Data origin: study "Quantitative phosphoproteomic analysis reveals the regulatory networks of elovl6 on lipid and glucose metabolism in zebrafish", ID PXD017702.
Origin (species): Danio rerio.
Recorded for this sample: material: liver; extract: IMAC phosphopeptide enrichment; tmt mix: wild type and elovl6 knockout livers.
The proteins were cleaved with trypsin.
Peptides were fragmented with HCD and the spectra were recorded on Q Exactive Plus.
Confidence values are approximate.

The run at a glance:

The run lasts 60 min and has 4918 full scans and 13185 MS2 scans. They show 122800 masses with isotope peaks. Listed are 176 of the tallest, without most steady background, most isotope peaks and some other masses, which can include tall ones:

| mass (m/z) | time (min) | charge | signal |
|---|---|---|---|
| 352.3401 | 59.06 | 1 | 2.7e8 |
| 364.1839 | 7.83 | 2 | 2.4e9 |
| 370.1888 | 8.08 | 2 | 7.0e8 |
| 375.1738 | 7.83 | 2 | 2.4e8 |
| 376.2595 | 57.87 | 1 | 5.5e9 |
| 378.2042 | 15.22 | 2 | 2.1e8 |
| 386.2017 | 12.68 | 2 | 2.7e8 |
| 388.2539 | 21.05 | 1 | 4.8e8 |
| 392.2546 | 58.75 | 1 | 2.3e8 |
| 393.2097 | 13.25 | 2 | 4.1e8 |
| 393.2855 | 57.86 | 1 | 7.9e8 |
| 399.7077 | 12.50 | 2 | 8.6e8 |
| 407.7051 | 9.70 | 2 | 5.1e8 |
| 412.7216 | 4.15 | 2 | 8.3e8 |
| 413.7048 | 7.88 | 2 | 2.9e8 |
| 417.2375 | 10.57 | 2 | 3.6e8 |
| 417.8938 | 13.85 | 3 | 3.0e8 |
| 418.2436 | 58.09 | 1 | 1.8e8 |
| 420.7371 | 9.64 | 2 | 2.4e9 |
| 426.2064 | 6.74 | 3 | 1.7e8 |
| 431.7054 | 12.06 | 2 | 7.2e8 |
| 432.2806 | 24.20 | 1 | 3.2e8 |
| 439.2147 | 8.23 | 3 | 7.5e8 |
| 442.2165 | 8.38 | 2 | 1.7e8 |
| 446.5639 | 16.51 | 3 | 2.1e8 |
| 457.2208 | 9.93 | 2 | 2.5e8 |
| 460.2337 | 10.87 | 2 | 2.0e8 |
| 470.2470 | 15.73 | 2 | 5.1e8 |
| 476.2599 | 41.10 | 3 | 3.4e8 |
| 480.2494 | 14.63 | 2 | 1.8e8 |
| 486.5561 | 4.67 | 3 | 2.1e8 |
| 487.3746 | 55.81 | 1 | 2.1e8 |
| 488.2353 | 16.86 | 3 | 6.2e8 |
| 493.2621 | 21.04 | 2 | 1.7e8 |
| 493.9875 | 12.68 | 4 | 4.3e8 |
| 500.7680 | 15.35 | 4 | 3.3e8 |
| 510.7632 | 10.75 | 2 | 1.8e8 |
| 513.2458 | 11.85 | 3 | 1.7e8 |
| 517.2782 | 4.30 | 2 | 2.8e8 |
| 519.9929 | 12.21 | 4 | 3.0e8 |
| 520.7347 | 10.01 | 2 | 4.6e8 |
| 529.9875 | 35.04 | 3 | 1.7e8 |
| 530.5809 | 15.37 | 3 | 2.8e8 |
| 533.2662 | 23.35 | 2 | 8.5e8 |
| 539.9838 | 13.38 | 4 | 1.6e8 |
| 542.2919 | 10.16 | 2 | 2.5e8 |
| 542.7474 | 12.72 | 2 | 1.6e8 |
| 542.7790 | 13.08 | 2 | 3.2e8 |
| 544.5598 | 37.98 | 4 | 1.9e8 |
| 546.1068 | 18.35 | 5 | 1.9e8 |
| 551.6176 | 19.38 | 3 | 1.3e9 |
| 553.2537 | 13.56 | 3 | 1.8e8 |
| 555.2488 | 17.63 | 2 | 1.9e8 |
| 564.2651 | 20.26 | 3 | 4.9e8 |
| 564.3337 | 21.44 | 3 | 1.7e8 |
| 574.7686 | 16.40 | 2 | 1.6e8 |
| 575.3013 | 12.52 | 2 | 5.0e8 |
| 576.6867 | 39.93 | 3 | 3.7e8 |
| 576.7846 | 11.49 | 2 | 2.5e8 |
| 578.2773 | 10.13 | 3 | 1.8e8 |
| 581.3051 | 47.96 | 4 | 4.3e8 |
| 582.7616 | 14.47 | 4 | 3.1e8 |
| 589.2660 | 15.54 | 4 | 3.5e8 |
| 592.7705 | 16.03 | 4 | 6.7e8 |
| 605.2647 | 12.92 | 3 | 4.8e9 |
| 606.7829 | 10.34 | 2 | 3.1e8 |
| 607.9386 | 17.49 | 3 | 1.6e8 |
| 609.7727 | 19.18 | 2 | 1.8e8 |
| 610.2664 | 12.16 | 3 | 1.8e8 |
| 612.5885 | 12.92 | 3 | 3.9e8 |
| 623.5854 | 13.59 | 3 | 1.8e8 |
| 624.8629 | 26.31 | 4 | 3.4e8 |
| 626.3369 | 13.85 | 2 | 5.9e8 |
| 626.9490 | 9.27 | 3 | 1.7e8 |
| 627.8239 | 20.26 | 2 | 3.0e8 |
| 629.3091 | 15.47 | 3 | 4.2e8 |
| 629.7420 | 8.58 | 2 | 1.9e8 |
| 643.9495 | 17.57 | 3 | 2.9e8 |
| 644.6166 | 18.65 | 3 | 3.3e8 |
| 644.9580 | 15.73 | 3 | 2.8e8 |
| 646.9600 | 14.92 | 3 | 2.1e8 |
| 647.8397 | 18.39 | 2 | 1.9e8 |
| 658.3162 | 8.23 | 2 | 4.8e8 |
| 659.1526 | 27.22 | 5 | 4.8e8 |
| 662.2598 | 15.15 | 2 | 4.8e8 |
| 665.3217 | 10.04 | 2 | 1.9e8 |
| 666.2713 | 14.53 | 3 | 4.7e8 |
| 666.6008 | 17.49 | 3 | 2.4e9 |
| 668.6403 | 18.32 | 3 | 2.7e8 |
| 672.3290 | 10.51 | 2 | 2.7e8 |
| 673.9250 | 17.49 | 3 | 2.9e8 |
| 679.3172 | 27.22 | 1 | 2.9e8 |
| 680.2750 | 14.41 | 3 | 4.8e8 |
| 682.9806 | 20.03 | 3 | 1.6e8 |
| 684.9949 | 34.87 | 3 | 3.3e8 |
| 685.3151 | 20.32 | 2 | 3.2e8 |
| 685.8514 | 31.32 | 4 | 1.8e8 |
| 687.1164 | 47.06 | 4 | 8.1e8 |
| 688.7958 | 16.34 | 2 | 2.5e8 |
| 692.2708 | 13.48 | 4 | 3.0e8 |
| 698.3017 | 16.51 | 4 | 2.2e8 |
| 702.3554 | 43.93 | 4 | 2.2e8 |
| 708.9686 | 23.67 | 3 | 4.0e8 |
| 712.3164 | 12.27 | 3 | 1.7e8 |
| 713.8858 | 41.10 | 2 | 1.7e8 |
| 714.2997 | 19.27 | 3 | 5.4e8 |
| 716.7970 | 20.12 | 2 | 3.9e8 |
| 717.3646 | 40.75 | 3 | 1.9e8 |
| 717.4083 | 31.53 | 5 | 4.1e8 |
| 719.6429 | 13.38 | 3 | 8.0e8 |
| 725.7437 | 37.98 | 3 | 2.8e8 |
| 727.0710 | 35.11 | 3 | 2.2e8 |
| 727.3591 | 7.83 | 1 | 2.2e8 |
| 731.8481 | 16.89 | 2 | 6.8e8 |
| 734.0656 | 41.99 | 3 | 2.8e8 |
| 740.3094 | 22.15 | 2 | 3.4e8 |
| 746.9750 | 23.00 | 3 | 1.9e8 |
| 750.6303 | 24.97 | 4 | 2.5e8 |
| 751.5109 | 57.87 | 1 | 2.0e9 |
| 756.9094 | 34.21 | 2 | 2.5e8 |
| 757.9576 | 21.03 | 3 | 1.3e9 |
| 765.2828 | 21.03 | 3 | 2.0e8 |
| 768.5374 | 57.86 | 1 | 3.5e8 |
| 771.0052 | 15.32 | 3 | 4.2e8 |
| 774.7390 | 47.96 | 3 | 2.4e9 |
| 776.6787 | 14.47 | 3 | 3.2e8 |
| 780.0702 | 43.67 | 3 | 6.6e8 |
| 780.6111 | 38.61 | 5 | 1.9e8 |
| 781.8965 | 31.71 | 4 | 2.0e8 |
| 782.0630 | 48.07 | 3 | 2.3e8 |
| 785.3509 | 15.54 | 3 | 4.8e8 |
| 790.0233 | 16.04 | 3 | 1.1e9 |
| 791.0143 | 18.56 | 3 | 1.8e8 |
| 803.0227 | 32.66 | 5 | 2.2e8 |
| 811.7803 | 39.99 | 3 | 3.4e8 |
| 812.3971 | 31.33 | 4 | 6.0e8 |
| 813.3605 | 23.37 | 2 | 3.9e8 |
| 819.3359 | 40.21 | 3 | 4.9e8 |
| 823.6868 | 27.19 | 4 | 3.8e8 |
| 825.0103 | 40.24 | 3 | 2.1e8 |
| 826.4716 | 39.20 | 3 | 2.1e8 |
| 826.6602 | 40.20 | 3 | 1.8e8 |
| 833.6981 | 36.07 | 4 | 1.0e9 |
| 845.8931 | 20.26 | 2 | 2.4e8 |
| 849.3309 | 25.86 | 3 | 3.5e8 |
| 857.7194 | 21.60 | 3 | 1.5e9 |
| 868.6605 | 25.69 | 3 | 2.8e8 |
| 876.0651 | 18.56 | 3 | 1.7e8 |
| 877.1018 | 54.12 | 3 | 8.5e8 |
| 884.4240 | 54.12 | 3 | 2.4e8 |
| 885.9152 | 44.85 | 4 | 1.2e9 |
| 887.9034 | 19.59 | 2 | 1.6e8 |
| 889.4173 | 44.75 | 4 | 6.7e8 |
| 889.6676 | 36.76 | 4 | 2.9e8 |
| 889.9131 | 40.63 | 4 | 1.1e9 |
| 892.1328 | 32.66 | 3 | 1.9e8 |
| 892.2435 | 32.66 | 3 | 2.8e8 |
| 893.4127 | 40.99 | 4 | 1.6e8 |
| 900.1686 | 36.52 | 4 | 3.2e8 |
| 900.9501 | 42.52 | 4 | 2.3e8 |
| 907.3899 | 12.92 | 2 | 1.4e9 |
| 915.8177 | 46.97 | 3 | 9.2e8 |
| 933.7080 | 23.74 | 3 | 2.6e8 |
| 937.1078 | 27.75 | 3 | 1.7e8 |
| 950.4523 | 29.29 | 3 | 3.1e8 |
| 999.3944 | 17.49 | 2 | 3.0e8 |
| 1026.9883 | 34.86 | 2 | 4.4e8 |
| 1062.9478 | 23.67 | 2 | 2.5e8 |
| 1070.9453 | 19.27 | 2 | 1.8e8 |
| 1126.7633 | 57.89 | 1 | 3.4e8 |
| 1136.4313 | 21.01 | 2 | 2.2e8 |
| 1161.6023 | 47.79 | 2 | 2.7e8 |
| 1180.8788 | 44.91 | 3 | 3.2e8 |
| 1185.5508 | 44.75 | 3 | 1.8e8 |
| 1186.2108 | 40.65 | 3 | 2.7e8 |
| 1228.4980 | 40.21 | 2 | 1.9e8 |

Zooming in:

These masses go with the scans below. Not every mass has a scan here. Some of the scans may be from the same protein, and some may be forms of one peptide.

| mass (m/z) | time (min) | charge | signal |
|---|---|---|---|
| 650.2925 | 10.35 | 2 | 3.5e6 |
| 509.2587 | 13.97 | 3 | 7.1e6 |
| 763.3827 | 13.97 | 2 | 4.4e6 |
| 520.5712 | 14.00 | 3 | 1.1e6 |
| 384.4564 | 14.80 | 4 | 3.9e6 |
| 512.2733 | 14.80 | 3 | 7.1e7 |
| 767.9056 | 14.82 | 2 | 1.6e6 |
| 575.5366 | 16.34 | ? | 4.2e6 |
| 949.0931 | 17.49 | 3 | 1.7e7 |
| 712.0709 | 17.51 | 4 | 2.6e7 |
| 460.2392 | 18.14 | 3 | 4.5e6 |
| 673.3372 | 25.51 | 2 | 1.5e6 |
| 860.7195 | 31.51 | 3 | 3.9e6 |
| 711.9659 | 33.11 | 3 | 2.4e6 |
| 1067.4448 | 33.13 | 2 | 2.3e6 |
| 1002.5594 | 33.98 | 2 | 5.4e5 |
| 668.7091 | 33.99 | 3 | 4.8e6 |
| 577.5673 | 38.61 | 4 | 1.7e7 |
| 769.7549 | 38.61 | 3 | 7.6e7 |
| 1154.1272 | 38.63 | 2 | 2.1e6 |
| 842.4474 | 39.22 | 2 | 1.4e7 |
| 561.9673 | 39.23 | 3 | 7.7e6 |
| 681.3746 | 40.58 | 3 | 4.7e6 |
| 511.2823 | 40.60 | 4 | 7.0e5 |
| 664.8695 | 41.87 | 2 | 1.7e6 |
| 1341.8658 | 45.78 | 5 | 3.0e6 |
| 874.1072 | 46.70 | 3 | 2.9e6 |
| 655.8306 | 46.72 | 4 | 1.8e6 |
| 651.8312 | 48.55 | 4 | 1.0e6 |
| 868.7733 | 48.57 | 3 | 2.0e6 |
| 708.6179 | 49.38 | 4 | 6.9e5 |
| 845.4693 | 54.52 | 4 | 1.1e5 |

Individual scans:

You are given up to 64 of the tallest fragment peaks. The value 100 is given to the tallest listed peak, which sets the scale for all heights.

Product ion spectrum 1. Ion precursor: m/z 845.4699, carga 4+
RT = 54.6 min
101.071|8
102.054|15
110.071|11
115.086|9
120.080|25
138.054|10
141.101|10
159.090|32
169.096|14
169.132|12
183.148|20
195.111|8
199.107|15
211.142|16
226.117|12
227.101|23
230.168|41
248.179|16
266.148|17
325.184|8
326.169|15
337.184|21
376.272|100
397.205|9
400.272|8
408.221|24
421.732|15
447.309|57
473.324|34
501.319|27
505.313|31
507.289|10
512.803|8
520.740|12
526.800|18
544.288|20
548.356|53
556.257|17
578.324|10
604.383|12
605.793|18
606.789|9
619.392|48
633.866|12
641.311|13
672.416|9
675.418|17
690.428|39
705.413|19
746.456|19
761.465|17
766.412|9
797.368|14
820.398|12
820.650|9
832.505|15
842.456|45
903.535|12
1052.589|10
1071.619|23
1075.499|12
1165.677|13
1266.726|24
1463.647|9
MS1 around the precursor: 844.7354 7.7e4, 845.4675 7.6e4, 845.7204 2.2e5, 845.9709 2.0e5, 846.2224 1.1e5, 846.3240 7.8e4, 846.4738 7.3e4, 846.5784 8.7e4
Proposed peptide: [+229.1629]-AVTPPM[+15.9949]PLLTPTT[+79.9663]PGGLPPAAAVAAAAATAK[+229.1629] 0.80 / [+229.1629]-AVTPPM[+15.9949]PLLTPT[+79.9663]TPGGLPPAAAVAAAAATAK[+229.1629] 0.20
Localization is not certain.
Protein: Poly(U)-binding-splicing factor PUF60-B (puf60b, Q6IQE0)
Peak assignments for the leading candidate: 141.101 -> internal PA-CO, 169.096 -> internal PA, 183.148 -> internal PL-CO, 195.111 -> internal PP, 199.107 -> internal TP, 211.142 -> internal PL, 230.168 -> tag ion, 266.148 -> internal PPA, 325.184 -> internal PGGL, 337.184 -> internal PPAA, 376.272 -> y_1+, 400.272 -> b_2+, 408.221 -> internal PPAAA, 447.309 -> y_2+, 473.324 -> a_3+, 501.319 -> b_3+, 507.289 -> internal PPAAAV, 548.356 -> y_3+, 619.392 -> y_4+, 672.416 -> y_5-H2O+, 690.428 -> y_5+, 705.413 -> y_14++, 761.465 -> y_6+, 832.505 -> y_7+, 842.456 -> b_6+, 903.535 -> y_8+, 1052.589 -> b_8+, 1165.677 -> b_9+, 1266.726 -> b_10+

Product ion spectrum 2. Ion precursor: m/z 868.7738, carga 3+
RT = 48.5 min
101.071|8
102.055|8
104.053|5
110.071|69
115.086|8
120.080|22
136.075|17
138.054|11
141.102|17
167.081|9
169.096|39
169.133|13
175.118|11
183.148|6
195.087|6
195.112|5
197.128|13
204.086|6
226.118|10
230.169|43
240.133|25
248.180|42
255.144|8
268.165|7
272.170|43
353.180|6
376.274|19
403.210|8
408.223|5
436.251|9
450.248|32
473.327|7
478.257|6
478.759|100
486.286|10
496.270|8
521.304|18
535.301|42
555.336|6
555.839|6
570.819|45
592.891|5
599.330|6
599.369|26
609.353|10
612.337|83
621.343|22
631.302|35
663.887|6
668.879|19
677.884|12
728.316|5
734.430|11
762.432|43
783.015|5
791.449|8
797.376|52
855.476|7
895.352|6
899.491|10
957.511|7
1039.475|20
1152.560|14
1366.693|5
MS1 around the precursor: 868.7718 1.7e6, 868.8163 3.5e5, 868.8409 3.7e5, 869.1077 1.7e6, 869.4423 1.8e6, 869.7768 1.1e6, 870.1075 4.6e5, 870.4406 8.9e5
Proposed peptide: [+229.1629]-QGAIYHGLATLLNQPS[+79.9663]PMMPR 0.99
Protein: Afadin isoform X13 (afdna, A0AC58I673)
Peak assignments: 101.071 -> immonium Q, 104.053 -> immonium M, 110.071 -> immonium H, 136.075 -> immonium Y, 175.118 -> y_1+, 195.087 -> internal HG, 226.118 -> internal QP, 230.169 -> tag ion, 255.144 -> y_2-NH3+, 272.170 -> y_2+, 403.210 -> y_3+, 450.248 -> b_6++, 478.759 -> b_7++, 486.286 -> b_3+, 535.301 -> b_8++, 570.819 -> b_9++, 599.369 -> b_4+, 612.337 -> b_10-H2O++, 621.343 -> b_10++, 631.302 -> y_5+, 668.879 -> b_11-H2O++, 677.884 -> b_11++, 734.430 -> b_12++, 762.432 -> b_5+, 791.449 -> b_13++, 797.376 -> y_7-H3PO4+, 855.476 -> b_14++, 895.352 -> y_7+, 899.491 -> b_6+, 1039.475 -> y_9-H3PO4+, 1152.560 -> y_10-H3PO4+, 1366.693 -> y_12-H3PO4+

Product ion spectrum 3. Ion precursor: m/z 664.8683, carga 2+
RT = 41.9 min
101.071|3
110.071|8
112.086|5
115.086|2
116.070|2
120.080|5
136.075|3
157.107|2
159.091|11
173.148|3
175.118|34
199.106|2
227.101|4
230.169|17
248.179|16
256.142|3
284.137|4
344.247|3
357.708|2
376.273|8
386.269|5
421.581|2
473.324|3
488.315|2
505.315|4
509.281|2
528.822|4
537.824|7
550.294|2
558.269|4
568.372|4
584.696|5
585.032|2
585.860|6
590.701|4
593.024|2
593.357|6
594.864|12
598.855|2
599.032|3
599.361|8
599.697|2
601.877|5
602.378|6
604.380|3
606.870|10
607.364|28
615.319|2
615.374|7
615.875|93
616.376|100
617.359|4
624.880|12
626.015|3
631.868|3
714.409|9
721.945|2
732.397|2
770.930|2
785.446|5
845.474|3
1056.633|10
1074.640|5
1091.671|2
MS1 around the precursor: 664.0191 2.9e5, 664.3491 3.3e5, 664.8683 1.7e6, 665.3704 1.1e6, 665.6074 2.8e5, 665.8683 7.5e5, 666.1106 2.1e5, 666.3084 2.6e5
Proposed peptide: [+229.1629]-RIS[+79.9663]LLFDR 0.99
Protein: 182 kDa tankyrase-1-binding protein (tnks1bp1, G1EIL6)
Peak assignments: 112.086 -> immonium R-NH3, 120.080 -> immonium F, 157.107 -> y_1-H2O+, 175.118 -> y_1+, 230.169 -> tag ion, 386.269 -> b_1+, 528.822 -> b_7-H3PO4++, 550.294 -> y_4+, 568.372 -> b_3-H3PO4+, 615.875 -> prec-H3PO4++, 616.376 -> prec-H3PO4++ iso1, 732.397 -> y_6-H3PO4+, 845.474 -> y_7-H3PO4+, 1056.633 -> b_7-H3PO4+

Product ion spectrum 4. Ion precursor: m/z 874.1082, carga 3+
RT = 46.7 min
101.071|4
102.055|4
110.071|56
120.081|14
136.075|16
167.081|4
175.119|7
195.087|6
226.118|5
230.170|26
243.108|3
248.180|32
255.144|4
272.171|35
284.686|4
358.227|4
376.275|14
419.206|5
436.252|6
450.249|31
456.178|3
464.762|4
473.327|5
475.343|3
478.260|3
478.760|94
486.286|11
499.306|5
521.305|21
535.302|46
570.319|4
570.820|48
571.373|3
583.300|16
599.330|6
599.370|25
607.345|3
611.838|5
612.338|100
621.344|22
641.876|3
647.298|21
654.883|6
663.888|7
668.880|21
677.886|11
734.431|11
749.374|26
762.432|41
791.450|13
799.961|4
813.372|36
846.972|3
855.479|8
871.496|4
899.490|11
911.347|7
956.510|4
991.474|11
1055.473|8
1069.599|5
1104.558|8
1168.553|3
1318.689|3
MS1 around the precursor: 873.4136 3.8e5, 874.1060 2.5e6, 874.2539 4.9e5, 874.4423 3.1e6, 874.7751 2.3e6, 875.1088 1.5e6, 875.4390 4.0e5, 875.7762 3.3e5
Relative to scan 2, this peptide measures about 16.00 Da heavier. Recurring here: that scan's b_9++, b_10++, b_11++, b_12++, b_13++, b_14++, y_1+ and y_2+. Moved by the same mass: that scan's y_3+ to 419.206, y_5+ to 647.298, y_7+ to 911.347.
Proposed peptide: [+229.1629]-QGAIYHGLATLLNQPS[+79.9663]PMM[+15.9949]PR 0.90 / [+229.1629]-QGAIYHGLATLLNQPS[+79.9663]PM[+15.9949]MPR 0.05
Localization is not certain.
Protein: Afadin isoform X13 (afdna, A0AC58I673)
Peak assignments for the leading candidate: 101.071 -> immonium Q, 110.071 -> immonium H, 136.075 -> immonium Y, 175.119 -> y_1+, 195.087 -> internal HG, 226.118 -> internal QP, 230.170 -> tag ion, 243.108 -> internal NQ, 255.144 -> y_2-NH3+, 272.171 -> y_2+, 358.227 -> b_1+, 419.206 -> y_3+, 450.249 -> b_6++, 456.178 -> y_7++, 478.760 -> b_7++, 486.286 -> b_3+, 535.302 -> b_8++, 570.820 -> b_9++, 571.373 -> a_4+, 583.300 -> y_5-CH4SO+, 599.370 -> b_4+, 612.338 -> b_10-H2O++, 621.344 -> b_10++, 647.298 -> y_5+, 668.880 -> b_11-H2O++, 677.886 -> b_11++, 734.431 -> b_12++, 762.432 -> b_5+, 791.450 -> b_13++, 813.372 -> y_7-H3PO4+, 846.972 -> b_14-NH3++, 855.479 -> b_14++, 871.496 -> a_6+, 899.490 -> b_6+, 911.347 -> y_7+, 956.510 -> b_7+, 1055.473 -> y_9-H3PO4+, 1069.599 -> b_8+, 1168.553 -> y_10-H3PO4+

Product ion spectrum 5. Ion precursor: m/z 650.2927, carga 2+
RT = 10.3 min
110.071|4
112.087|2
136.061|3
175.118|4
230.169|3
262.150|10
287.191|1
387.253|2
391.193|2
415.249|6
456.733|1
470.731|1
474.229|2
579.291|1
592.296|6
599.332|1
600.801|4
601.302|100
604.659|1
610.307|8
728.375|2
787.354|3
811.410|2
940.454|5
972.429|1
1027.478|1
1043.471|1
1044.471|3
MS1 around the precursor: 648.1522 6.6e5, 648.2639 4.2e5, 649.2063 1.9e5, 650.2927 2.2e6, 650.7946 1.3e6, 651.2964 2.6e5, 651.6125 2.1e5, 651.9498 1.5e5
Proposed peptide: [+229.1629]-GQPSET[+79.9663]ESR 0.99
Protein: Glutamine amidotransferase-like class 1 domain-containing protein 3, mitochondrial (gatd3, F1QCN0)
Peak assignments: 112.087 -> immonium R-NH3, 175.118 -> y_1+, 230.169 -> tag ion, 262.150 -> y_2+, 287.191 -> b_1+, 387.253 -> a_2+, 391.193 -> y_3+, 415.249 -> b_2+, 474.229 -> y_4-H3PO4+, 599.332 -> b_4+, 601.302 -> prec-H3PO4++, 728.375 -> b_5+, 787.354 -> y_7-H3PO4+, 811.410 -> b_6-H3PO4+, 940.454 -> b_7-H3PO4+, 1027.478 -> b_8-H3PO4+

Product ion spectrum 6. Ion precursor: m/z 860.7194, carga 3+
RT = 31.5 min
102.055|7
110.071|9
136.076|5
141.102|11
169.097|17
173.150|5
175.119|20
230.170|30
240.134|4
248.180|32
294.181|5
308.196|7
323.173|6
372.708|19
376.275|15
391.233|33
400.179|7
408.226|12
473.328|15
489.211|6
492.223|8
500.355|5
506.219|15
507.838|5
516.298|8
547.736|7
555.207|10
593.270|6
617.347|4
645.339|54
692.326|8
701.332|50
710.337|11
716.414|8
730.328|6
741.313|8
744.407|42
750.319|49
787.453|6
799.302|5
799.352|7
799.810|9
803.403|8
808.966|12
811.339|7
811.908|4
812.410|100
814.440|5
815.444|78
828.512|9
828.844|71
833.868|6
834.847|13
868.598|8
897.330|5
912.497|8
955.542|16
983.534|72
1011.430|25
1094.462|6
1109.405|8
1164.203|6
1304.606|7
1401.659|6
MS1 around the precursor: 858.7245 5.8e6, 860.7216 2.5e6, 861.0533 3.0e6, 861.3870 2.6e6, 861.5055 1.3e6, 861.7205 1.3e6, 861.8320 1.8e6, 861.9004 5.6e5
Proposed peptide: [+229.1629]-GTQEVAPAPPLT[+79.9663]PDS[+79.9663]HTGMER 0.99
Protein: Casein kinase I isoform delta-A (csnk1da, Q7T2E3)
Peak assignments: 102.055 -> immonium E, 110.071 -> immonium H, 141.102 -> internal AP-CO, 169.097 -> internal AP, 175.119 -> y_1+, 230.170 -> tag ion, 240.134 -> internal APA, 308.196 -> internal PPL, 400.179 -> y_7-H3PO4++, 489.211 -> internal PPLT[+79.9663], 492.223 -> y_4+, 506.219 -> y_9-H3PO4++, 516.298 -> b_3+, 555.207 -> y_9++, 593.270 -> y_5+, 617.347 -> a_4+, 645.339 -> b_4+, 716.414 -> a_5+, 730.328 -> y_6+, 744.407 -> b_5+, 750.319 -> y_13-H3PO4++, 787.453 -> a_6+, 799.302 -> y_13++, 799.352 -> y_7-H3PO4+, 815.444 -> b_6+, 897.330 -> y_7+, 912.497 -> b_7+, 955.542 -> a_8+, 983.534 -> b_8+, 1011.430 -> y_9-H3PO4+, 1109.405 -> y_9+

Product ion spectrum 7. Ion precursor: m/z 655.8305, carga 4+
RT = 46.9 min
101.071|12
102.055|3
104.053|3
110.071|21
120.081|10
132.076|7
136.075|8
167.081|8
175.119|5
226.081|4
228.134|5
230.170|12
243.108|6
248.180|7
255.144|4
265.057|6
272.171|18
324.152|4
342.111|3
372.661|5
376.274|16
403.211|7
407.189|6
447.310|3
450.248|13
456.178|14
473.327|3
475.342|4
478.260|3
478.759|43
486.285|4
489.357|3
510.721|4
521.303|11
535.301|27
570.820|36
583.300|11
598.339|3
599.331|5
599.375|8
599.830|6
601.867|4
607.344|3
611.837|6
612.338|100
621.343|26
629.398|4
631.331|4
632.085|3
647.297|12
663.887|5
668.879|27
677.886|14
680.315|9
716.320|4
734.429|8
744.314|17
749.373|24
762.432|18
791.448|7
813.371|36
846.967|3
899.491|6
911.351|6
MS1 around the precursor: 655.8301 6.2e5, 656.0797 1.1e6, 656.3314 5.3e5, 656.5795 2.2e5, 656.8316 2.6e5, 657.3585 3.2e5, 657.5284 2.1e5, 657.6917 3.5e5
Same neutral mass as scan 4, in a different charge state and at about the same time. A modification may sit on another residue here, which would move the fragments between the two sites. Shared peaks include scan 4's b_11++, b_12++, b_13++, y_1+, y_2+, y_5+, y_7+ and y_7++.
Proposed peptide: [+229.1629]-QGAIYHGLATLLNQPS[+79.9663]PM[+15.9949]MPR 0.90 / [+229.1629]-QGAIYHGLATLLNQPS[+79.9663]PMM[+15.9949]PR 0.05
Localization is not certain.
Protein: Afadin isoform X13 (afdna, A0AC58I673)
Peak assignments for the leading candidate: 101.071 -> immonium Q, 104.053 -> immonium M, 110.071 -> immonium H, 136.075 -> immonium Y, 175.119 -> y_1+, 228.134 -> internal LN, 230.170 -> tag ion, 243.108 -> internal NQ, 255.144 -> y_2-NH3+, 265.057 -> internal PS[+79.9663], 272.171 -> y_2+, 324.152 -> y_5++, 403.211 -> y_3+, 407.189 -> y_7-H3PO4++, 450.248 -> b_6++, 456.178 -> y_7++, 478.759 -> b_7++, 486.285 -> b_3+, 535.301 -> b_8++, 570.820 -> b_9++, 583.300 -> y_5-CH4SO+, 599.375 -> b_4+, 612.338 -> b_10-H2O++, 621.343 -> b_10++, 631.331 -> prec-H3PO4++++, 647.297 -> y_5+, 668.879 -> b_11-H2O++, 677.886 -> b_11++, 716.320 -> y_6-H3PO4+, 734.429 -> b_12++, 762.432 -> b_5+, 791.448 -> b_13++, 813.371 -> y_7-H3PO4+, 846.967 -> b_14-NH3++, 899.491 -> b_6+, 911.351 -> y_7+

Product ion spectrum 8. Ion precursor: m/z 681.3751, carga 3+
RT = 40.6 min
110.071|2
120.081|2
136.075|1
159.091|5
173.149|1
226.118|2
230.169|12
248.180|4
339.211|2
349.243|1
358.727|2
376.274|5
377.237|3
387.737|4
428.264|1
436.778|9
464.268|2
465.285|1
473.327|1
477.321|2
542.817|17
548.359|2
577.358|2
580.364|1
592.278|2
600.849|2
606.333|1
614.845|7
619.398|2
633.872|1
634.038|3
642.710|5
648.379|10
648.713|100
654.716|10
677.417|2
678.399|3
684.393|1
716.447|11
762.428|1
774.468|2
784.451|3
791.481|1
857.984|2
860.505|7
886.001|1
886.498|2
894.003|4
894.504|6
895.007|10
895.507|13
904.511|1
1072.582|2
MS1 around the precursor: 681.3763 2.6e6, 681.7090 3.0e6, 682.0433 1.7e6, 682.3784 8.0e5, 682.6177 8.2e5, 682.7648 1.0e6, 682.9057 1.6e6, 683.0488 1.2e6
Proposed peptide: [+229.1629]-FSLTLS[+79.9663]PDRPAATK[+229.1629] 0.99
Protein: Chromosome transmission fidelity protein 18 homolog (chtf18, F1QF60)
Peak assignments: 120.081 -> immonium F, 230.169 -> tag ion, 349.243 -> a_1+, 358.727 -> y_5++, 376.274 -> y_1+, 377.237 -> b_1+, 428.264 -> y_6-NH3++, 436.778 -> y_6++, 464.268 -> b_2+, 477.321 -> y_2+, 542.817 -> y_8++, 548.359 -> y_3+, 577.358 -> b_3+, 614.845 -> b_9-H3PO4++, 619.398 -> y_4+, 633.872 -> y_10-H3PO4++, 648.713 -> prec-H3PO4+++, 678.399 -> b_4+, 684.393 -> y_11-H3PO4++, 716.447 -> y_5+, 784.451 -> y_13-H3PO4++, 791.481 -> b_5+, 860.505 -> b_6-H3PO4+, 1072.582 -> b_8-H3PO4+

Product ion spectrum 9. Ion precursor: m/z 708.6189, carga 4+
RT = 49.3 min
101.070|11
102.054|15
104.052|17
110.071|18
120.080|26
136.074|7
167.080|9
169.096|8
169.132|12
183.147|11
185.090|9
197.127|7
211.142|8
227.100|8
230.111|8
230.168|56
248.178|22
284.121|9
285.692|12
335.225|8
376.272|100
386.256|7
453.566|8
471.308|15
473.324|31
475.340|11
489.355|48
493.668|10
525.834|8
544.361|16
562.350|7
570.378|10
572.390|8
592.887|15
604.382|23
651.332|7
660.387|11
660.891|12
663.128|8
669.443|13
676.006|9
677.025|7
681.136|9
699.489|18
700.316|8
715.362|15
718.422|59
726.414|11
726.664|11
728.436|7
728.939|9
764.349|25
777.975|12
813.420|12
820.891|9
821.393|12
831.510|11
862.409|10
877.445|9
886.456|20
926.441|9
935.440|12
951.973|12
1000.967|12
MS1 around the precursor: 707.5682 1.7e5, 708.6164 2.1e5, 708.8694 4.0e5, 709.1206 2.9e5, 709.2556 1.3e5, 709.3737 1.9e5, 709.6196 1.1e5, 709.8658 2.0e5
Proposed peptide: [+229.1629]-GTGS[+79.9663]GDEEK[+229.1629]GALTQMINDLK[+229.1629] 0.65 / [+229.1629]-GT[+79.9663]GSGDEEK[+229.1629]GALTQMINDLK[+229.1629] 0.25
Localization is not certain.
Protein: Microtubule-associated protein RP/EB family member 1 (mapre1a, B0S585)
Peak assignments for the leading candidate: 101.070 -> immonium Q, 102.054 -> immonium E, 104.052 -> immonium M, 230.111 -> internal TQ, 230.168 -> tag ion, 376.272 -> y_1+, 489.355 -> y_2+, 604.382 -> y_3+, 651.332 -> b_9-H3PO4++, 700.316 -> b_9++, 715.362 -> b_11-H3PO4++, 718.422 -> y_4+, 764.349 -> b_11++, 820.891 -> b_12++, 821.393 -> b_12++ iso1, 831.510 -> y_5+, 862.409 -> b_13-H2O++, 886.456 -> b_14-H3PO4++, 926.441 -> b_14-H2O++, 935.440 -> b_14++, 951.973 -> b_15-H3PO4++, 1000.967 -> b_15++

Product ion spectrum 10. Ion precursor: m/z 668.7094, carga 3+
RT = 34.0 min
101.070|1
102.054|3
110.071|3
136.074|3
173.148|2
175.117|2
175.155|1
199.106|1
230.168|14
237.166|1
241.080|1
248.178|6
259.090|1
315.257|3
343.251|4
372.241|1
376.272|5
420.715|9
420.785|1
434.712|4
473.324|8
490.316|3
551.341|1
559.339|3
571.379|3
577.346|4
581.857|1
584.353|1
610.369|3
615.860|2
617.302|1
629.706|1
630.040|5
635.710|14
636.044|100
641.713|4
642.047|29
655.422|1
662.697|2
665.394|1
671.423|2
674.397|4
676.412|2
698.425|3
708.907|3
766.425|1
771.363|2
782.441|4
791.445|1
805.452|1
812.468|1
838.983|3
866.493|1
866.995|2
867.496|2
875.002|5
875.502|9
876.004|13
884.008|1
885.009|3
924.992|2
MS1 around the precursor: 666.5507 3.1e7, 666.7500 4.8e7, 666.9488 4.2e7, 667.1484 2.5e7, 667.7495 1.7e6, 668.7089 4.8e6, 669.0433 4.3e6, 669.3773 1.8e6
Proposed peptide: [+229.1629]-LFS[+79.9663]QGK[+229.1629]EVSNK[+229.1629] 0.99
Protein: Afadin isoform X13 (afdna, A0AC58I673)
Peak assignments: 101.070 -> immonium Q, 102.054 -> immonium E, 230.168 -> tag ion, 315.257 -> a_1+, 343.251 -> b_1+, 376.272 -> y_1+, 490.316 -> b_2+, 551.341 -> b_6-H3PO4++, 559.339 -> b_3-H3PO4+, 577.346 -> y_3+, 581.857 -> y_6++, 610.369 -> y_7++, 615.860 -> b_7-H3PO4++, 636.044 -> prec-H3PO4+++, 662.697 -> prec-H2O+++, 665.394 -> b_8-H3PO4++, 674.397 -> y_8++, 676.412 -> y_4+, 708.907 -> b_9-H3PO4++, 782.441 -> y_10-H3PO4++, 805.452 -> y_5+

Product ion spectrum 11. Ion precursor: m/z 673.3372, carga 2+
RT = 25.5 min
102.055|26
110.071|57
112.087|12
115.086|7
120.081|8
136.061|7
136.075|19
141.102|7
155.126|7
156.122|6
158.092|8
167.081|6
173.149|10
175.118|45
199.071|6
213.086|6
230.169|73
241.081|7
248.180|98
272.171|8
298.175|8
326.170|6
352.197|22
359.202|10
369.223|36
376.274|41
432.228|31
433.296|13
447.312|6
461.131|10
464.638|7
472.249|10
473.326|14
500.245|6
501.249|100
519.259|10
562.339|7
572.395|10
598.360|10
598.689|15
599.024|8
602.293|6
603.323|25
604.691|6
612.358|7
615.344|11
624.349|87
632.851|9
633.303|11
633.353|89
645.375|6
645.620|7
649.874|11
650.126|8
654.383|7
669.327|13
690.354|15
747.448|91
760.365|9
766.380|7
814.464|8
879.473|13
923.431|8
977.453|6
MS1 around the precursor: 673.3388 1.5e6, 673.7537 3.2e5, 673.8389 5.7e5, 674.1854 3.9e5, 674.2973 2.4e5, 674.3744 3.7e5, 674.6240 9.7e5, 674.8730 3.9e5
Proposed peptide: [+229.1629]-SDS[+79.9663]PPAIPPR 0.99
Protein: Son of sevenless homolog 2 (sos2, F1R019)
Peak assignments: 112.087 -> immonium R-NH3, 158.092 -> y_1-NH3+, 175.118 -> y_1+, 230.169 -> tag ion, 272.171 -> y_2+, 352.197 -> y_3-NH3+, 369.223 -> y_3+, 432.228 -> b_2+, 501.249 -> b_3-H3PO4+, 624.349 -> prec-H3PO4++, 747.448 -> y_7+, 879.473 -> b_7-H3PO4+, 977.453 -> b_7+

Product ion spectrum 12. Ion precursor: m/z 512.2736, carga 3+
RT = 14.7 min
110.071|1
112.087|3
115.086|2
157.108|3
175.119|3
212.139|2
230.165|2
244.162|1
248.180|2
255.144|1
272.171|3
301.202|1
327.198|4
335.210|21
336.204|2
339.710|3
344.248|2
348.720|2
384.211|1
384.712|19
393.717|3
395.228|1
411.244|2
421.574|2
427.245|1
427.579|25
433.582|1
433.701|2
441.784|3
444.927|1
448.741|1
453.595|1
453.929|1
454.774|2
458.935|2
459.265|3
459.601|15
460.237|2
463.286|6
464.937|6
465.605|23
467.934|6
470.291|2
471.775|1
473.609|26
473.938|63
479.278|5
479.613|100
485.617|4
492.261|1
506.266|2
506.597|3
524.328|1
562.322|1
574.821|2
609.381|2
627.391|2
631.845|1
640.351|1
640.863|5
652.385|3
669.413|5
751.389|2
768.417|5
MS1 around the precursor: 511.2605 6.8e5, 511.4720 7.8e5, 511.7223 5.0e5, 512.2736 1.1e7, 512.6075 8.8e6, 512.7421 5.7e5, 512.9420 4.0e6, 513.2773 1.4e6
Proposed peptide: [+229.1629]-RTPS[+79.9663]DGAIRPR 0.90 / [+229.1629]-RT[+79.9663]PSDGAIRPR 0.05
Localization is not certain.
Protein: Mitogen-activated protein kinase kinase kinase (map3k10, F1Q5J2)
Peak assignments for the leading candidate: 112.087 -> immonium R-NH3, 157.108 -> y_1-H2O+, 175.119 -> y_1+, 244.162 -> b_2++, 255.144 -> y_2-NH3+, 272.171 -> y_2+, 327.198 -> b_4-H3PO4++, 335.210 -> y_6++, 384.211 -> y_7-NH3++, 384.712 -> b_5-H3PO4++, 411.244 -> y_3-NH3+, 433.701 -> b_5++, 448.741 -> b_7-H3PO4++, 470.291 -> b_2-NH3+, 479.613 -> prec-H3PO4+++, 506.266 -> prec-H2O+++, 506.597 -> prec-NH3+++, 524.328 -> y_4-NH3+, 652.385 -> y_6-NH3+, 669.413 -> y_6+, 768.417 -> b_5-H3PO4+

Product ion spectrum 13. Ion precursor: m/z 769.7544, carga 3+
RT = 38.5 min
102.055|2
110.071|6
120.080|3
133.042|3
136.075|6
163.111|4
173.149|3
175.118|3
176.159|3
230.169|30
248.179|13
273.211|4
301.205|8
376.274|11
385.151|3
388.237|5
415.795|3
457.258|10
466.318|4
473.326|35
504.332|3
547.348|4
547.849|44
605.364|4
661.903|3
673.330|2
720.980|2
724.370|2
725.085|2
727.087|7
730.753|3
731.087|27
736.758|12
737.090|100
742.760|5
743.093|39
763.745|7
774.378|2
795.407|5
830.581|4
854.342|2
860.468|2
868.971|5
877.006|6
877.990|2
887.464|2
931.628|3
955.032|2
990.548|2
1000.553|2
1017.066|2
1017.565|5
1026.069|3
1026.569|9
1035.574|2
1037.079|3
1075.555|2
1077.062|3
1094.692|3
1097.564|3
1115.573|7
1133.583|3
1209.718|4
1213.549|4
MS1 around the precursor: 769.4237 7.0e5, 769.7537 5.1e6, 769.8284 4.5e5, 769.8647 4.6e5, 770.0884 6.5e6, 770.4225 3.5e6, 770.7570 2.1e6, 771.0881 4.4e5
Proposed peptide: [+229.1629]-ASS[+79.9663]SETLLDYTK[+229.1629]PK[+229.1629] 0.90 / [+229.1629]-ASSS[+79.9663]ETLLDYTK[+229.1629]PK[+229.1629] 0.05
Localization is not certain.
Protein: 182 kDa tankyrase-1-binding protein (tnks1bp1, G1EIL6)
Peak assignments for the leading candidate: 102.055 -> immonium E, 136.075 -> immonium Y, 230.169 -> tag ion, 273.211 -> a_1+, 301.205 -> b_1+, 376.274 -> y_1+, 388.237 -> b_2+, 415.795 -> y_3++, 457.258 -> b_3-H3PO4+, 466.318 -> y_4++, 473.326 -> y_2+, 547.849 -> y_5++, 605.364 -> y_6++, 661.903 -> y_7++, 673.330 -> b_5-H3PO4+, 737.090 -> prec-H3PO4+++, 763.745 -> prec-H2O+++, 774.378 -> b_6-H3PO4+, 830.581 -> y_3+, 854.342 -> b_6-H2O+, 868.971 -> b_12-H3PO4++, 877.006 -> y_11++, 887.464 -> b_7-H3PO4+, 931.628 -> y_4+, 955.032 -> y_13-H3PO4++, 1000.553 -> b_8-H3PO4+, 1094.692 -> y_5+, 1115.573 -> b_9-H3PO4+, 1209.718 -> y_6+, 1213.549 -> b_9+

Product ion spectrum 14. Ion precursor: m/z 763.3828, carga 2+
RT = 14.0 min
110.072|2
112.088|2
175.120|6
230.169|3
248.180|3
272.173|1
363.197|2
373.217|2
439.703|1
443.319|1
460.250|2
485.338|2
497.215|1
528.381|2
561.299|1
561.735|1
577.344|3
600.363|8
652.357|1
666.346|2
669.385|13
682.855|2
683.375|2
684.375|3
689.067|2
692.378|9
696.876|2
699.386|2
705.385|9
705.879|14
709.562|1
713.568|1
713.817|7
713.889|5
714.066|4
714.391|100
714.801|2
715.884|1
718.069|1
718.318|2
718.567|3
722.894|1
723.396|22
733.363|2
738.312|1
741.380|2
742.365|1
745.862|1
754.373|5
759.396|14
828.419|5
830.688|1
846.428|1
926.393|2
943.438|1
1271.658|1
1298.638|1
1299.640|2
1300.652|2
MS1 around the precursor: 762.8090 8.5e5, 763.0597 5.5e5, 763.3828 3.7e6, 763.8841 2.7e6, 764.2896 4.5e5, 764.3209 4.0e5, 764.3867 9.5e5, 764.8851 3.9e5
Proposed peptide: [+229.1629]-VRDS[+79.9663]PTTSPTR 0.99
Protein: 182 kDa tankyrase-1-binding protein (tnks1bp1, G1EIL6)
Peak assignments: 112.088 -> immonium R-NH3, 175.120 -> y_1+, 230.169 -> tag ion, 373.217 -> y_3+, 460.250 -> y_4+, 485.338 -> b_2+, 561.299 -> y_5+, 600.363 -> b_3+, 669.385 -> b_4-H3PO4+, 714.391 -> prec-H3PO4++, 741.380 -> y_7-H2O+, 742.365 -> y_7-NH3+, 754.373 -> prec-H2O++, 759.396 -> y_7+, 828.419 -> y_8-H3PO4+, 926.393 -> y_8+, 943.438 -> y_9-H3PO4+

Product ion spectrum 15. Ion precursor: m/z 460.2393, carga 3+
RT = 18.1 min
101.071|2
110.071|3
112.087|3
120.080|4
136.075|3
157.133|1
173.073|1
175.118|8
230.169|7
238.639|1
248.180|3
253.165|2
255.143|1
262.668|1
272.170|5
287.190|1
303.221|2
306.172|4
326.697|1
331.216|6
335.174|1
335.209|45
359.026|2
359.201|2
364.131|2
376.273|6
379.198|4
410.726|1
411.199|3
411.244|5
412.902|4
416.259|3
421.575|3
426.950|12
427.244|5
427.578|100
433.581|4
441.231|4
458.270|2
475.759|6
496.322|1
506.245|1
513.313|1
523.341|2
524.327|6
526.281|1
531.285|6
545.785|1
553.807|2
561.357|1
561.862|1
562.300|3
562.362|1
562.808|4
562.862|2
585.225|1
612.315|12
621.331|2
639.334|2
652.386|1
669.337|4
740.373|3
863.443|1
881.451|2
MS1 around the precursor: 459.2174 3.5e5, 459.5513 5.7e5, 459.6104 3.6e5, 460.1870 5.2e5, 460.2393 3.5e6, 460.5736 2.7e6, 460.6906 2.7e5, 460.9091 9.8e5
Relative to scan 12, the neutral mass is about 156.10 Da lighter. Shared peaks include that scan's y_1+, y_2+ and y_6++.
Proposed peptide: [+229.1629]-TPS[+79.9663]DGAIRPR 0.95
Protein: Mitogen-activated protein kinase kinase kinase (map3k10, F1Q5J2)
Peak assignments: 112.087 -> immonium R-NH3, 175.118 -> y_1+, 230.169 -> tag ion, 255.143 -> y_2-NH3+, 262.668 -> y_4-NH3++, 272.170 -> y_2+, 303.221 -> a_1+, 326.697 -> y_6-NH3++, 331.216 -> b_1+, 335.209 -> y_6++, 411.244 -> y_3-NH3+, 427.244 -> y_8-H3PO4++, 427.578 -> prec-H3PO4+++, 475.759 -> y_9-H3PO4++, 524.327 -> y_4-NH3+, 553.807 -> b_9-H3PO4++, 612.315 -> b_4-H3PO4+, 652.386 -> y_6-NH3+, 669.337 -> b_5-H3PO4+, 740.373 -> b_6-H3PO4+

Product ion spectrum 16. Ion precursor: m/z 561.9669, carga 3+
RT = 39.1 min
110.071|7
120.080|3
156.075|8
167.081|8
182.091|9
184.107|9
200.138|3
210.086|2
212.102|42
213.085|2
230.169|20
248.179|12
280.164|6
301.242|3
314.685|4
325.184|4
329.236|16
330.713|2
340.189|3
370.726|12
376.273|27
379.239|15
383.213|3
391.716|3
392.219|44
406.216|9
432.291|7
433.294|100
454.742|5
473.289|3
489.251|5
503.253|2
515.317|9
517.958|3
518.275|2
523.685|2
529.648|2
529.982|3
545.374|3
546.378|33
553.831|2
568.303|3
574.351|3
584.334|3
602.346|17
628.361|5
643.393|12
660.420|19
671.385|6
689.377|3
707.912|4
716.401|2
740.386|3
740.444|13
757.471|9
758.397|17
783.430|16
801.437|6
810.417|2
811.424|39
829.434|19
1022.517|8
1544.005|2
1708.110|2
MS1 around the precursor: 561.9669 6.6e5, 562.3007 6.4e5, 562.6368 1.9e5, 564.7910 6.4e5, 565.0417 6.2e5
Proposed peptide: [+229.1629]-VWSSS[+79.9663]APNLGK[+229.1629] 0.95
Protein: Mitogen-activated protein kinase kinase kinase (map3k10, F1Q5J2)
Peak assignments: 184.107 -> internal PN-CO, 212.102 -> internal PN, 230.169 -> tag ion, 301.242 -> a_1+, 325.184 -> internal PNL, 329.236 -> b_1+, 330.713 -> y_4++, 370.726 -> y_5-NH3++, 376.273 -> y_1+, 379.239 -> y_5++, 433.294 -> y_2+, 489.251 -> y_7-H2O++, 515.317 -> b_2+, 546.378 -> y_3+, 574.351 -> a_3+, 584.334 -> b_3-H2O+, 602.346 -> b_3+, 643.393 -> y_4-NH3+, 660.420 -> y_4+, 689.377 -> b_4+, 740.444 -> y_5-NH3+, 757.471 -> y_5+, 758.397 -> b_5-H3PO4+, 829.434 -> b_6-H3PO4+

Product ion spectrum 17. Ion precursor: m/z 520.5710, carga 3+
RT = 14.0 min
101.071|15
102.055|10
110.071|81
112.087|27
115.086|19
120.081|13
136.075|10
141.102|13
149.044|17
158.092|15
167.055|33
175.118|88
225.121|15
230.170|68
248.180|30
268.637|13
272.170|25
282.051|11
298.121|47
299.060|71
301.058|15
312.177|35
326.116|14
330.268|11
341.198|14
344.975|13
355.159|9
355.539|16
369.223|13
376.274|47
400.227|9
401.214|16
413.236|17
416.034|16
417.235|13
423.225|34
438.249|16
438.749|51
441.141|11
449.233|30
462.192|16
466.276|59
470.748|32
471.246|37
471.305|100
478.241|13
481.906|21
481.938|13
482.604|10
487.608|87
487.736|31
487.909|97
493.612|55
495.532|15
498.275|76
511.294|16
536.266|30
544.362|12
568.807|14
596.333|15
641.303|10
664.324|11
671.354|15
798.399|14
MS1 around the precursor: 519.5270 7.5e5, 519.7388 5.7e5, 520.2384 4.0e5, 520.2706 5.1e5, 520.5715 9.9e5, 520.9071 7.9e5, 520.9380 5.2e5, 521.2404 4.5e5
Proposed peptide: unknown

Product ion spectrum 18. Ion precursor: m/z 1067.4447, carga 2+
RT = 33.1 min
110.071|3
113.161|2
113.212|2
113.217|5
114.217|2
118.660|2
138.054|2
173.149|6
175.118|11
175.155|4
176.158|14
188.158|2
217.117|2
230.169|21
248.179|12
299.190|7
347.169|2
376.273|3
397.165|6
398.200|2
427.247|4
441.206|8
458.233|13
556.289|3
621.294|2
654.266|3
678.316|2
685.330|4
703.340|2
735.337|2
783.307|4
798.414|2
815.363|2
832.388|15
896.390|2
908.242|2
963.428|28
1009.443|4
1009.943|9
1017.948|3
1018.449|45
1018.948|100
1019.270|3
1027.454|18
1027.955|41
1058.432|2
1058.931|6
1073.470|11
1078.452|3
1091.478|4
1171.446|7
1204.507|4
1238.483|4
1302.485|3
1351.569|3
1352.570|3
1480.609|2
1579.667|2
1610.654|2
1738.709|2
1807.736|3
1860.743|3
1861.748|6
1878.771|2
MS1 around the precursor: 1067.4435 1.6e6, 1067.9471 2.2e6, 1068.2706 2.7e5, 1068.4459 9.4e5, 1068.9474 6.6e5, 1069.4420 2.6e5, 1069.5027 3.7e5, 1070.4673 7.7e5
Proposed peptide: [+229.1629]-S[+79.9663]QEELC[+57.0215]DMPGGYPGER 0.99
Protein: Afadin isoform X13 (afdna, A0AC58I673)
Peak assignments: 175.118 -> y_1+, 230.169 -> tag ion, 397.165 -> b_1+, 427.247 -> b_2-H3PO4+, 441.206 -> y_4-NH3+, 458.233 -> y_4+, 556.289 -> b_3-H3PO4+, 621.294 -> y_5+, 654.266 -> b_3+, 678.316 -> y_6+, 685.330 -> b_4-H3PO4+, 735.337 -> y_7+, 783.307 -> b_4+, 798.414 -> b_5-H3PO4+, 815.363 -> y_8-NH3+, 832.388 -> y_8+, 896.390 -> b_5+, 963.428 -> y_9+, 1018.449 -> prec-H3PO4++, 1018.948 -> prec-H3PO4++ iso1, 1058.432 -> prec-H2O++, 1058.931 -> prec-NH3++, 1073.470 -> b_7-H3PO4+, 1078.452 -> y_10+, 1171.446 -> b_7+, 1204.507 -> b_8-H3PO4+, 1238.483 -> y_11+, 1302.485 -> b_8+, 1351.569 -> y_12+, 1352.570 -> y_12+ iso1, 1480.609 -> y_13+

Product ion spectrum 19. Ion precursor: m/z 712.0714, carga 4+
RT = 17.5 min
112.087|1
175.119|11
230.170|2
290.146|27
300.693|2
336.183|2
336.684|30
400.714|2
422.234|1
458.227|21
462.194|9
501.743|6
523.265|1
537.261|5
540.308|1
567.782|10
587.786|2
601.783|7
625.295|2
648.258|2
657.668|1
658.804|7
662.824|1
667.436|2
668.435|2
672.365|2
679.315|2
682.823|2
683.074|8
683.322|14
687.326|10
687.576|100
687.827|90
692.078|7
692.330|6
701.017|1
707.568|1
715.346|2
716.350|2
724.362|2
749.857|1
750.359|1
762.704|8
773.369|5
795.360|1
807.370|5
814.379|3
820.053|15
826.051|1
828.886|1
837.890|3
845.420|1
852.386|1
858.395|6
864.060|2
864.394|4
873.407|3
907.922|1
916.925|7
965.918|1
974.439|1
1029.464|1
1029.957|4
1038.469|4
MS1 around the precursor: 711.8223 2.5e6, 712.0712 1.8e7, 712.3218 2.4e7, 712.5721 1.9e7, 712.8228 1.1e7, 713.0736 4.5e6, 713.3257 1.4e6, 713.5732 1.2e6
Proposed peptide: [+229.1629]-RGGGDQDSAENIS[+79.9663]DK[+229.1629]EADGDDR 0.99
Protein: Phosphatidate cytidylyltransferase (cds1, A0A8M1Q7N6)
Peak assignments: 112.087 -> immonium R-NH3, 175.119 -> y_1+, 230.170 -> tag ion, 290.146 -> y_2+, 336.684 -> b_5++, 400.714 -> b_6++, 458.227 -> b_7++, 462.194 -> y_4+, 501.743 -> b_8++, 537.261 -> b_9++, 540.308 -> b_4-NH3+, 567.782 -> y_8++, 601.783 -> b_10++, 625.295 -> y_9++, 648.258 -> y_6+, 658.804 -> b_11++, 672.365 -> b_5+, 687.576 -> prec-H3PO4++++, 687.827 -> prec-H3PO4++++ iso1, 707.568 -> prec-H2O++++, 715.346 -> b_12++, 716.350 -> y_11-H3PO4++, 749.857 -> b_13-H3PO4++, 750.359 -> b_13-H3PO4++ iso1, 773.369 -> y_12-H3PO4++, 795.360 -> b_18+++, 807.370 -> b_14-H3PO4++, 837.890 -> y_13-H3PO4++, 873.407 -> y_14-H3PO4++, 916.925 -> y_15-H3PO4++, 965.918 -> y_15++, 974.439 -> y_16-H3PO4++, 1038.469 -> y_17-H3PO4++

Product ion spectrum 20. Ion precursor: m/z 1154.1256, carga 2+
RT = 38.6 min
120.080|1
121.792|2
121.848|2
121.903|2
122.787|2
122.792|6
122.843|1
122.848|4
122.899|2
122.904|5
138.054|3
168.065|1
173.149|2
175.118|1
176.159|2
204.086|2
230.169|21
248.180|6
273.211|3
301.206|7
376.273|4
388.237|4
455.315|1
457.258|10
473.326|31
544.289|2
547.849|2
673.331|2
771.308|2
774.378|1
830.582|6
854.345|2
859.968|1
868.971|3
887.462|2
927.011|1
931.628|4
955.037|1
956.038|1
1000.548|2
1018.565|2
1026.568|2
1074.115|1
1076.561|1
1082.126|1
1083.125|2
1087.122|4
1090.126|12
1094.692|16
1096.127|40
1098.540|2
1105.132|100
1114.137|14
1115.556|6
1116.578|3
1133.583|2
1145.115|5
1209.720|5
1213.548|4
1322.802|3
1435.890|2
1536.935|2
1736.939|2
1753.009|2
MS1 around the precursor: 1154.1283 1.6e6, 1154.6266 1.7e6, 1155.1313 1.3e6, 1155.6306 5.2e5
Same neutral mass as scan 13, in a different charge state and at about the same time. The peaks in common include scan 13's b_2+, b_9+, y_1+, y_2+, y_3+, y_4+, y_5+ and y_6+.
Proposed peptide: [+229.1629]-ASS[+79.9663]SETLLDYTK[+229.1629]PK[+229.1629] 0.95
Protein: 182 kDa tankyrase-1-binding protein (tnks1bp1, G1EIL6)
Peak assignments: 230.169 -> tag ion, 273.211 -> a_1+, 301.206 -> b_1+, 376.273 -> y_1+, 388.237 -> b_2+, 455.315 -> y_2-H2O+, 457.258 -> b_3-H3PO4+, 473.326 -> y_2+, 544.289 -> b_4-H3PO4+, 673.331 -> b_5-H3PO4+, 771.308 -> b_5+, 774.378 -> b_6-H3PO4+, 830.582 -> y_3+, 854.345 -> b_6-H2O+, 868.971 -> b_12-H3PO4++, 887.462 -> b_7-H3PO4+, 931.628 -> y_4+, 955.037 -> y_13-H3PO4++, 1000.548 -> b_8-H3PO4+, 1094.692 -> y_5+, 1105.132 -> prec-H3PO4++, 1145.115 -> prec-H2O++, 1209.720 -> y_6+, 1213.548 -> b_9+, 1322.802 -> y_7+, 1435.890 -> y_8+, 1536.935 -> y_9+, 1736.939 -> b_12-H3PO4+, 1753.009 -> y_11+

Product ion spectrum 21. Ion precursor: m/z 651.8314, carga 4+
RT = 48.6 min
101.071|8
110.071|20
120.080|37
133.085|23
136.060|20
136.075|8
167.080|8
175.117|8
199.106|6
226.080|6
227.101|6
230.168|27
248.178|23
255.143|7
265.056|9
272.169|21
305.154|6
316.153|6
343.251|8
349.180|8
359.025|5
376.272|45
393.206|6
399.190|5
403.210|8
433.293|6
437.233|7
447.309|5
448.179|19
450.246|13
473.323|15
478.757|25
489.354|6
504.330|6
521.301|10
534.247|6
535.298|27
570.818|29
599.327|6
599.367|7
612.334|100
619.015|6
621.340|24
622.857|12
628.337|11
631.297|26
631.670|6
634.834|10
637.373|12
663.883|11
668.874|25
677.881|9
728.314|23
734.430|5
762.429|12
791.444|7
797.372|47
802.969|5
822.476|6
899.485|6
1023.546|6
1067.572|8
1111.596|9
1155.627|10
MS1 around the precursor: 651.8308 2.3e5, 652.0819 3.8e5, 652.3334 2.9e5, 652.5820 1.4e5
Same neutral mass as scan 2, in a different charge state and at about the same time. Shared peaks include that scan's b_10++, b_11++, b_12++, b_13++, y_1+, y_2+, y_3+ and y_5+.
Proposed peptide: [+229.1629]-QGAIYHGLATLLNQPS[+79.9663]PMMPR 0.99
Protein: Afadin isoform X13 (afdna, A0AC58I673)
Peak assignments: 101.071 -> immonium Q, 110.071 -> immonium H, 136.075 -> immonium Y, 175.117 -> y_1+, 230.168 -> tag ion, 255.143 -> y_2-NH3+, 265.056 -> internal PS[+79.9663], 272.169 -> y_2+, 316.153 -> y_5++, 399.190 -> y_7-H3PO4++, 403.210 -> y_3+, 448.179 -> y_7++, 450.246 -> b_6++, 478.757 -> b_7++, 534.247 -> y_4+, 535.298 -> b_8++, 570.818 -> b_9++, 599.367 -> b_4+, 612.334 -> b_10-H2O++, 621.340 -> b_10++, 631.297 -> y_5+, 668.874 -> b_11-H2O++, 677.881 -> b_11++, 734.430 -> b_12++, 762.429 -> b_5+, 791.444 -> b_13++, 797.372 -> y_7-H3PO4+, 899.485 -> b_6+

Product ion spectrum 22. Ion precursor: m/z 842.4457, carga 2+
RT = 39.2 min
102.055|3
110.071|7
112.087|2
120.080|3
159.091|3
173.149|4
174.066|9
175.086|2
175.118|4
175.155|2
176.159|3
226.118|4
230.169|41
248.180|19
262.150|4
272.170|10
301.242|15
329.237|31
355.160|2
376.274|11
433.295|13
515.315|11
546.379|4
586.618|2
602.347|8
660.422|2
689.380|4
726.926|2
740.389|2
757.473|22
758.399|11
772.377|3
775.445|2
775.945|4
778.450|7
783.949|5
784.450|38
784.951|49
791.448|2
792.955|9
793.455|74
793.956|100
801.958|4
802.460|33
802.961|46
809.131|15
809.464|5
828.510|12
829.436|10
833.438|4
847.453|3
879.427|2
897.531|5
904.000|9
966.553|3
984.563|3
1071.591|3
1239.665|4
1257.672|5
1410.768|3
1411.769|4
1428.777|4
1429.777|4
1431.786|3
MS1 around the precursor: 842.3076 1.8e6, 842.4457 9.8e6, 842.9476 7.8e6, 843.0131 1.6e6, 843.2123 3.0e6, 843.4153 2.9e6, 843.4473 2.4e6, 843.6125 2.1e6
The same neutral mass as scan 16, in a different charge state and at about the same time. Recurring here: scan 16's b_2+, b_3+, b_4+, y_1+, y_2+, y_3+, y_4+ and y_5+.
Proposed peptide: [+229.1629]-VWSSS[+79.9663]APNLGK[+229.1629] 0.98
Protein: Mitogen-activated protein kinase kinase kinase (map3k10, F1Q5J2)
Peak assignments: 159.091 -> immonium W, 230.169 -> tag ion, 301.242 -> a_1+, 329.237 -> b_1+, 376.274 -> y_1+, 433.295 -> y_2+, 515.315 -> b_2+, 546.379 -> y_3+, 602.347 -> b_3+, 660.422 -> y_4+, 689.380 -> b_4+, 757.473 -> y_5+, 758.399 -> b_5-H3PO4+, 793.455 -> prec-H3PO4++, 793.956 -> prec-H3PO4++ iso1, 828.510 -> y_6+, 829.436 -> b_6-H3PO4+, 833.438 -> prec-H2O++, 897.531 -> y_7-H3PO4+, 984.563 -> y_8-H3PO4+, 1071.591 -> y_9-H3PO4+, 1257.672 -> y_10-H3PO4+

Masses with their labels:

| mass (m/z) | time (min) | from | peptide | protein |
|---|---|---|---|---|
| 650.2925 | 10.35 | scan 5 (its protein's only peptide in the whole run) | [+229.1629]-GQPSET[+79.9663]ESR | gatd3 (rests on one peptide) |
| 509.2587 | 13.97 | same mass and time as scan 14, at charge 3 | [+229.1629]-VRDS[+79.9663]PTTSPTR | tnks1bp1 |
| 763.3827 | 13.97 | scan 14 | [+229.1629]-VRDS[+79.9663]PTTSPTR | tnks1bp1 |
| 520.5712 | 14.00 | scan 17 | not assigned | - |
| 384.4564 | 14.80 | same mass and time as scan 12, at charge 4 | [+229.1629]-RTPS[+79.9663]DGAIRPR (site uncertain) | map3k10 |
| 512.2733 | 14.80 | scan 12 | [+229.1629]-RTPS[+79.9663]DGAIRPR (site uncertain) | map3k10 |
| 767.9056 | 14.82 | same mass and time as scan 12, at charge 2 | [+229.1629]-RTPS[+79.9663]DGAIRPR (site uncertain) | map3k10 |
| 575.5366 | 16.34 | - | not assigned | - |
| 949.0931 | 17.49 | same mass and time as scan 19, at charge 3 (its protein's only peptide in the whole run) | [+229.1629]-RGGGDQDSAENIS[+79.9663]DK[+229.1629]EADGDDR | cds1 (rests on one peptide) |
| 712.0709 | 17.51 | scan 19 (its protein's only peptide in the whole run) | [+229.1629]-RGGGDQDSAENIS[+79.9663]DK[+229.1629]EADGDDR | cds1 (rests on one peptide) |
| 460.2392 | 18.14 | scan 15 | [+229.1629]-TPS[+79.9663]DGAIRPR | map3k10 |
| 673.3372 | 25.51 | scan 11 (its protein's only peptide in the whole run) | [+229.1629]-SDS[+79.9663]PPAIPPR | sos2 (rests on one peptide) |
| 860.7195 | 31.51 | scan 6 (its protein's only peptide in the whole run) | [+229.1629]-GTQEVAPAPPLT[+79.9663]PDS[+79.9663]HTGMER | csnk1da (rests on one peptide) |
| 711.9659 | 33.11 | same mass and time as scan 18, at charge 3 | [+229.1629]-S[+79.9663]QEELC[+57.0215]DMPGGYPGER | afdna |
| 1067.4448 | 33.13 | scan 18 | [+229.1629]-S[+79.9663]QEELC[+57.0215]DMPGGYPGER | afdna |
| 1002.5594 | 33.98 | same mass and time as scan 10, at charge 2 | [+229.1629]-LFS[+79.9663]QGK[+229.1629]EVSNK[+229.1629] | afdna |
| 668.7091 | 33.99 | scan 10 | [+229.1629]-LFS[+79.9663]QGK[+229.1629]EVSNK[+229.1629] | afdna |
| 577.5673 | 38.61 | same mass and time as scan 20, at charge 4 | [+229.1629]-ASS[+79.9663]SETLLDYTK[+229.1629]PK[+229.1629] | tnks1bp1 |
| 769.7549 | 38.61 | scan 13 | [+229.1629]-ASS[+79.9663]SETLLDYTK[+229.1629]PK[+229.1629] (site uncertain) | tnks1bp1 |
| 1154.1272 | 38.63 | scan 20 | [+229.1629]-ASS[+79.9663]SETLLDYTK[+229.1629]PK[+229.1629] | tnks1bp1 |
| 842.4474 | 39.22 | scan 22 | [+229.1629]-VWSSS[+79.9663]APNLGK[+229.1629] | map3k10 |
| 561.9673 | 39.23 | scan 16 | [+229.1629]-VWSSS[+79.9663]APNLGK[+229.1629] | map3k10 |
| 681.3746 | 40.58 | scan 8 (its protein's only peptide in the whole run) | [+229.1629]-FSLTLS[+79.9663]PDRPAATK[+229.1629] | chtf18 (rests on one peptide) |
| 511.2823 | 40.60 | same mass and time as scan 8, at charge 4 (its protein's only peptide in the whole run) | [+229.1629]-FSLTLS[+79.9663]PDRPAATK[+229.1629] | chtf18 (rests on one peptide) |
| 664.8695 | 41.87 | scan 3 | [+229.1629]-RIS[+79.9663]LLFDR | tnks1bp1 |
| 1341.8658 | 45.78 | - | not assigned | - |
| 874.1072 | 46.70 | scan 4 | [+229.1629]-QGAIYHGLATLLNQPS[+79.9663]PMM[+15.9949]PR (site uncertain) | afdna |
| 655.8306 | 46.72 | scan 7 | [+229.1629]-QGAIYHGLATLLNQPS[+79.9663]PM[+15.9949]MPR (site uncertain) | afdna |
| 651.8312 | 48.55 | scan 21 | [+229.1629]-QGAIYHGLATLLNQPS[+79.9663]PMMPR | afdna |
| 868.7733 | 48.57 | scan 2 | [+229.1629]-QGAIYHGLATLLNQPS[+79.9663]PMMPR | afdna |
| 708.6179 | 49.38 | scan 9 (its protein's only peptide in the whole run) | [+229.1629]-GTGS[+79.9663]GDEEK[+229.1629]GALTQMINDLK[+229.1629] (site uncertain) | mapre1a (rests on one peptide) |
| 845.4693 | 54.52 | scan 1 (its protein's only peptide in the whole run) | [+229.1629]-AVTPPM[+15.9949]PLLTPTT[+79.9663]PGGLPPAAAVAAAAATAK[+229.1629] (site uncertain) | puf60b (rests on one peptide) |

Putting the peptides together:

- Scans 2, 4, 7, 10, 18 and 21: 3 peptides of Afadin isoform X13 (afdna, A0AC58I673). These scans cover residues 1069-1089, 1250-1265 and 1903-1913 of its 1931 residues.
- Scans 3, 13, 14 and 20: 3 peptides of 182 kDa tankyrase-1-binding protein (tnks1bp1, G1EIL6). These scans cover residues 72-85, 225-232 and 1084-1094 of its 1422 residues.
- Scans 12, 15, 16 and 22: 3 peptides of Mitogen-activated protein kinase kinase kinase (map3k10, F1Q5J2). These scans cover residues 641-651 and 886-896 of its 1062 residues.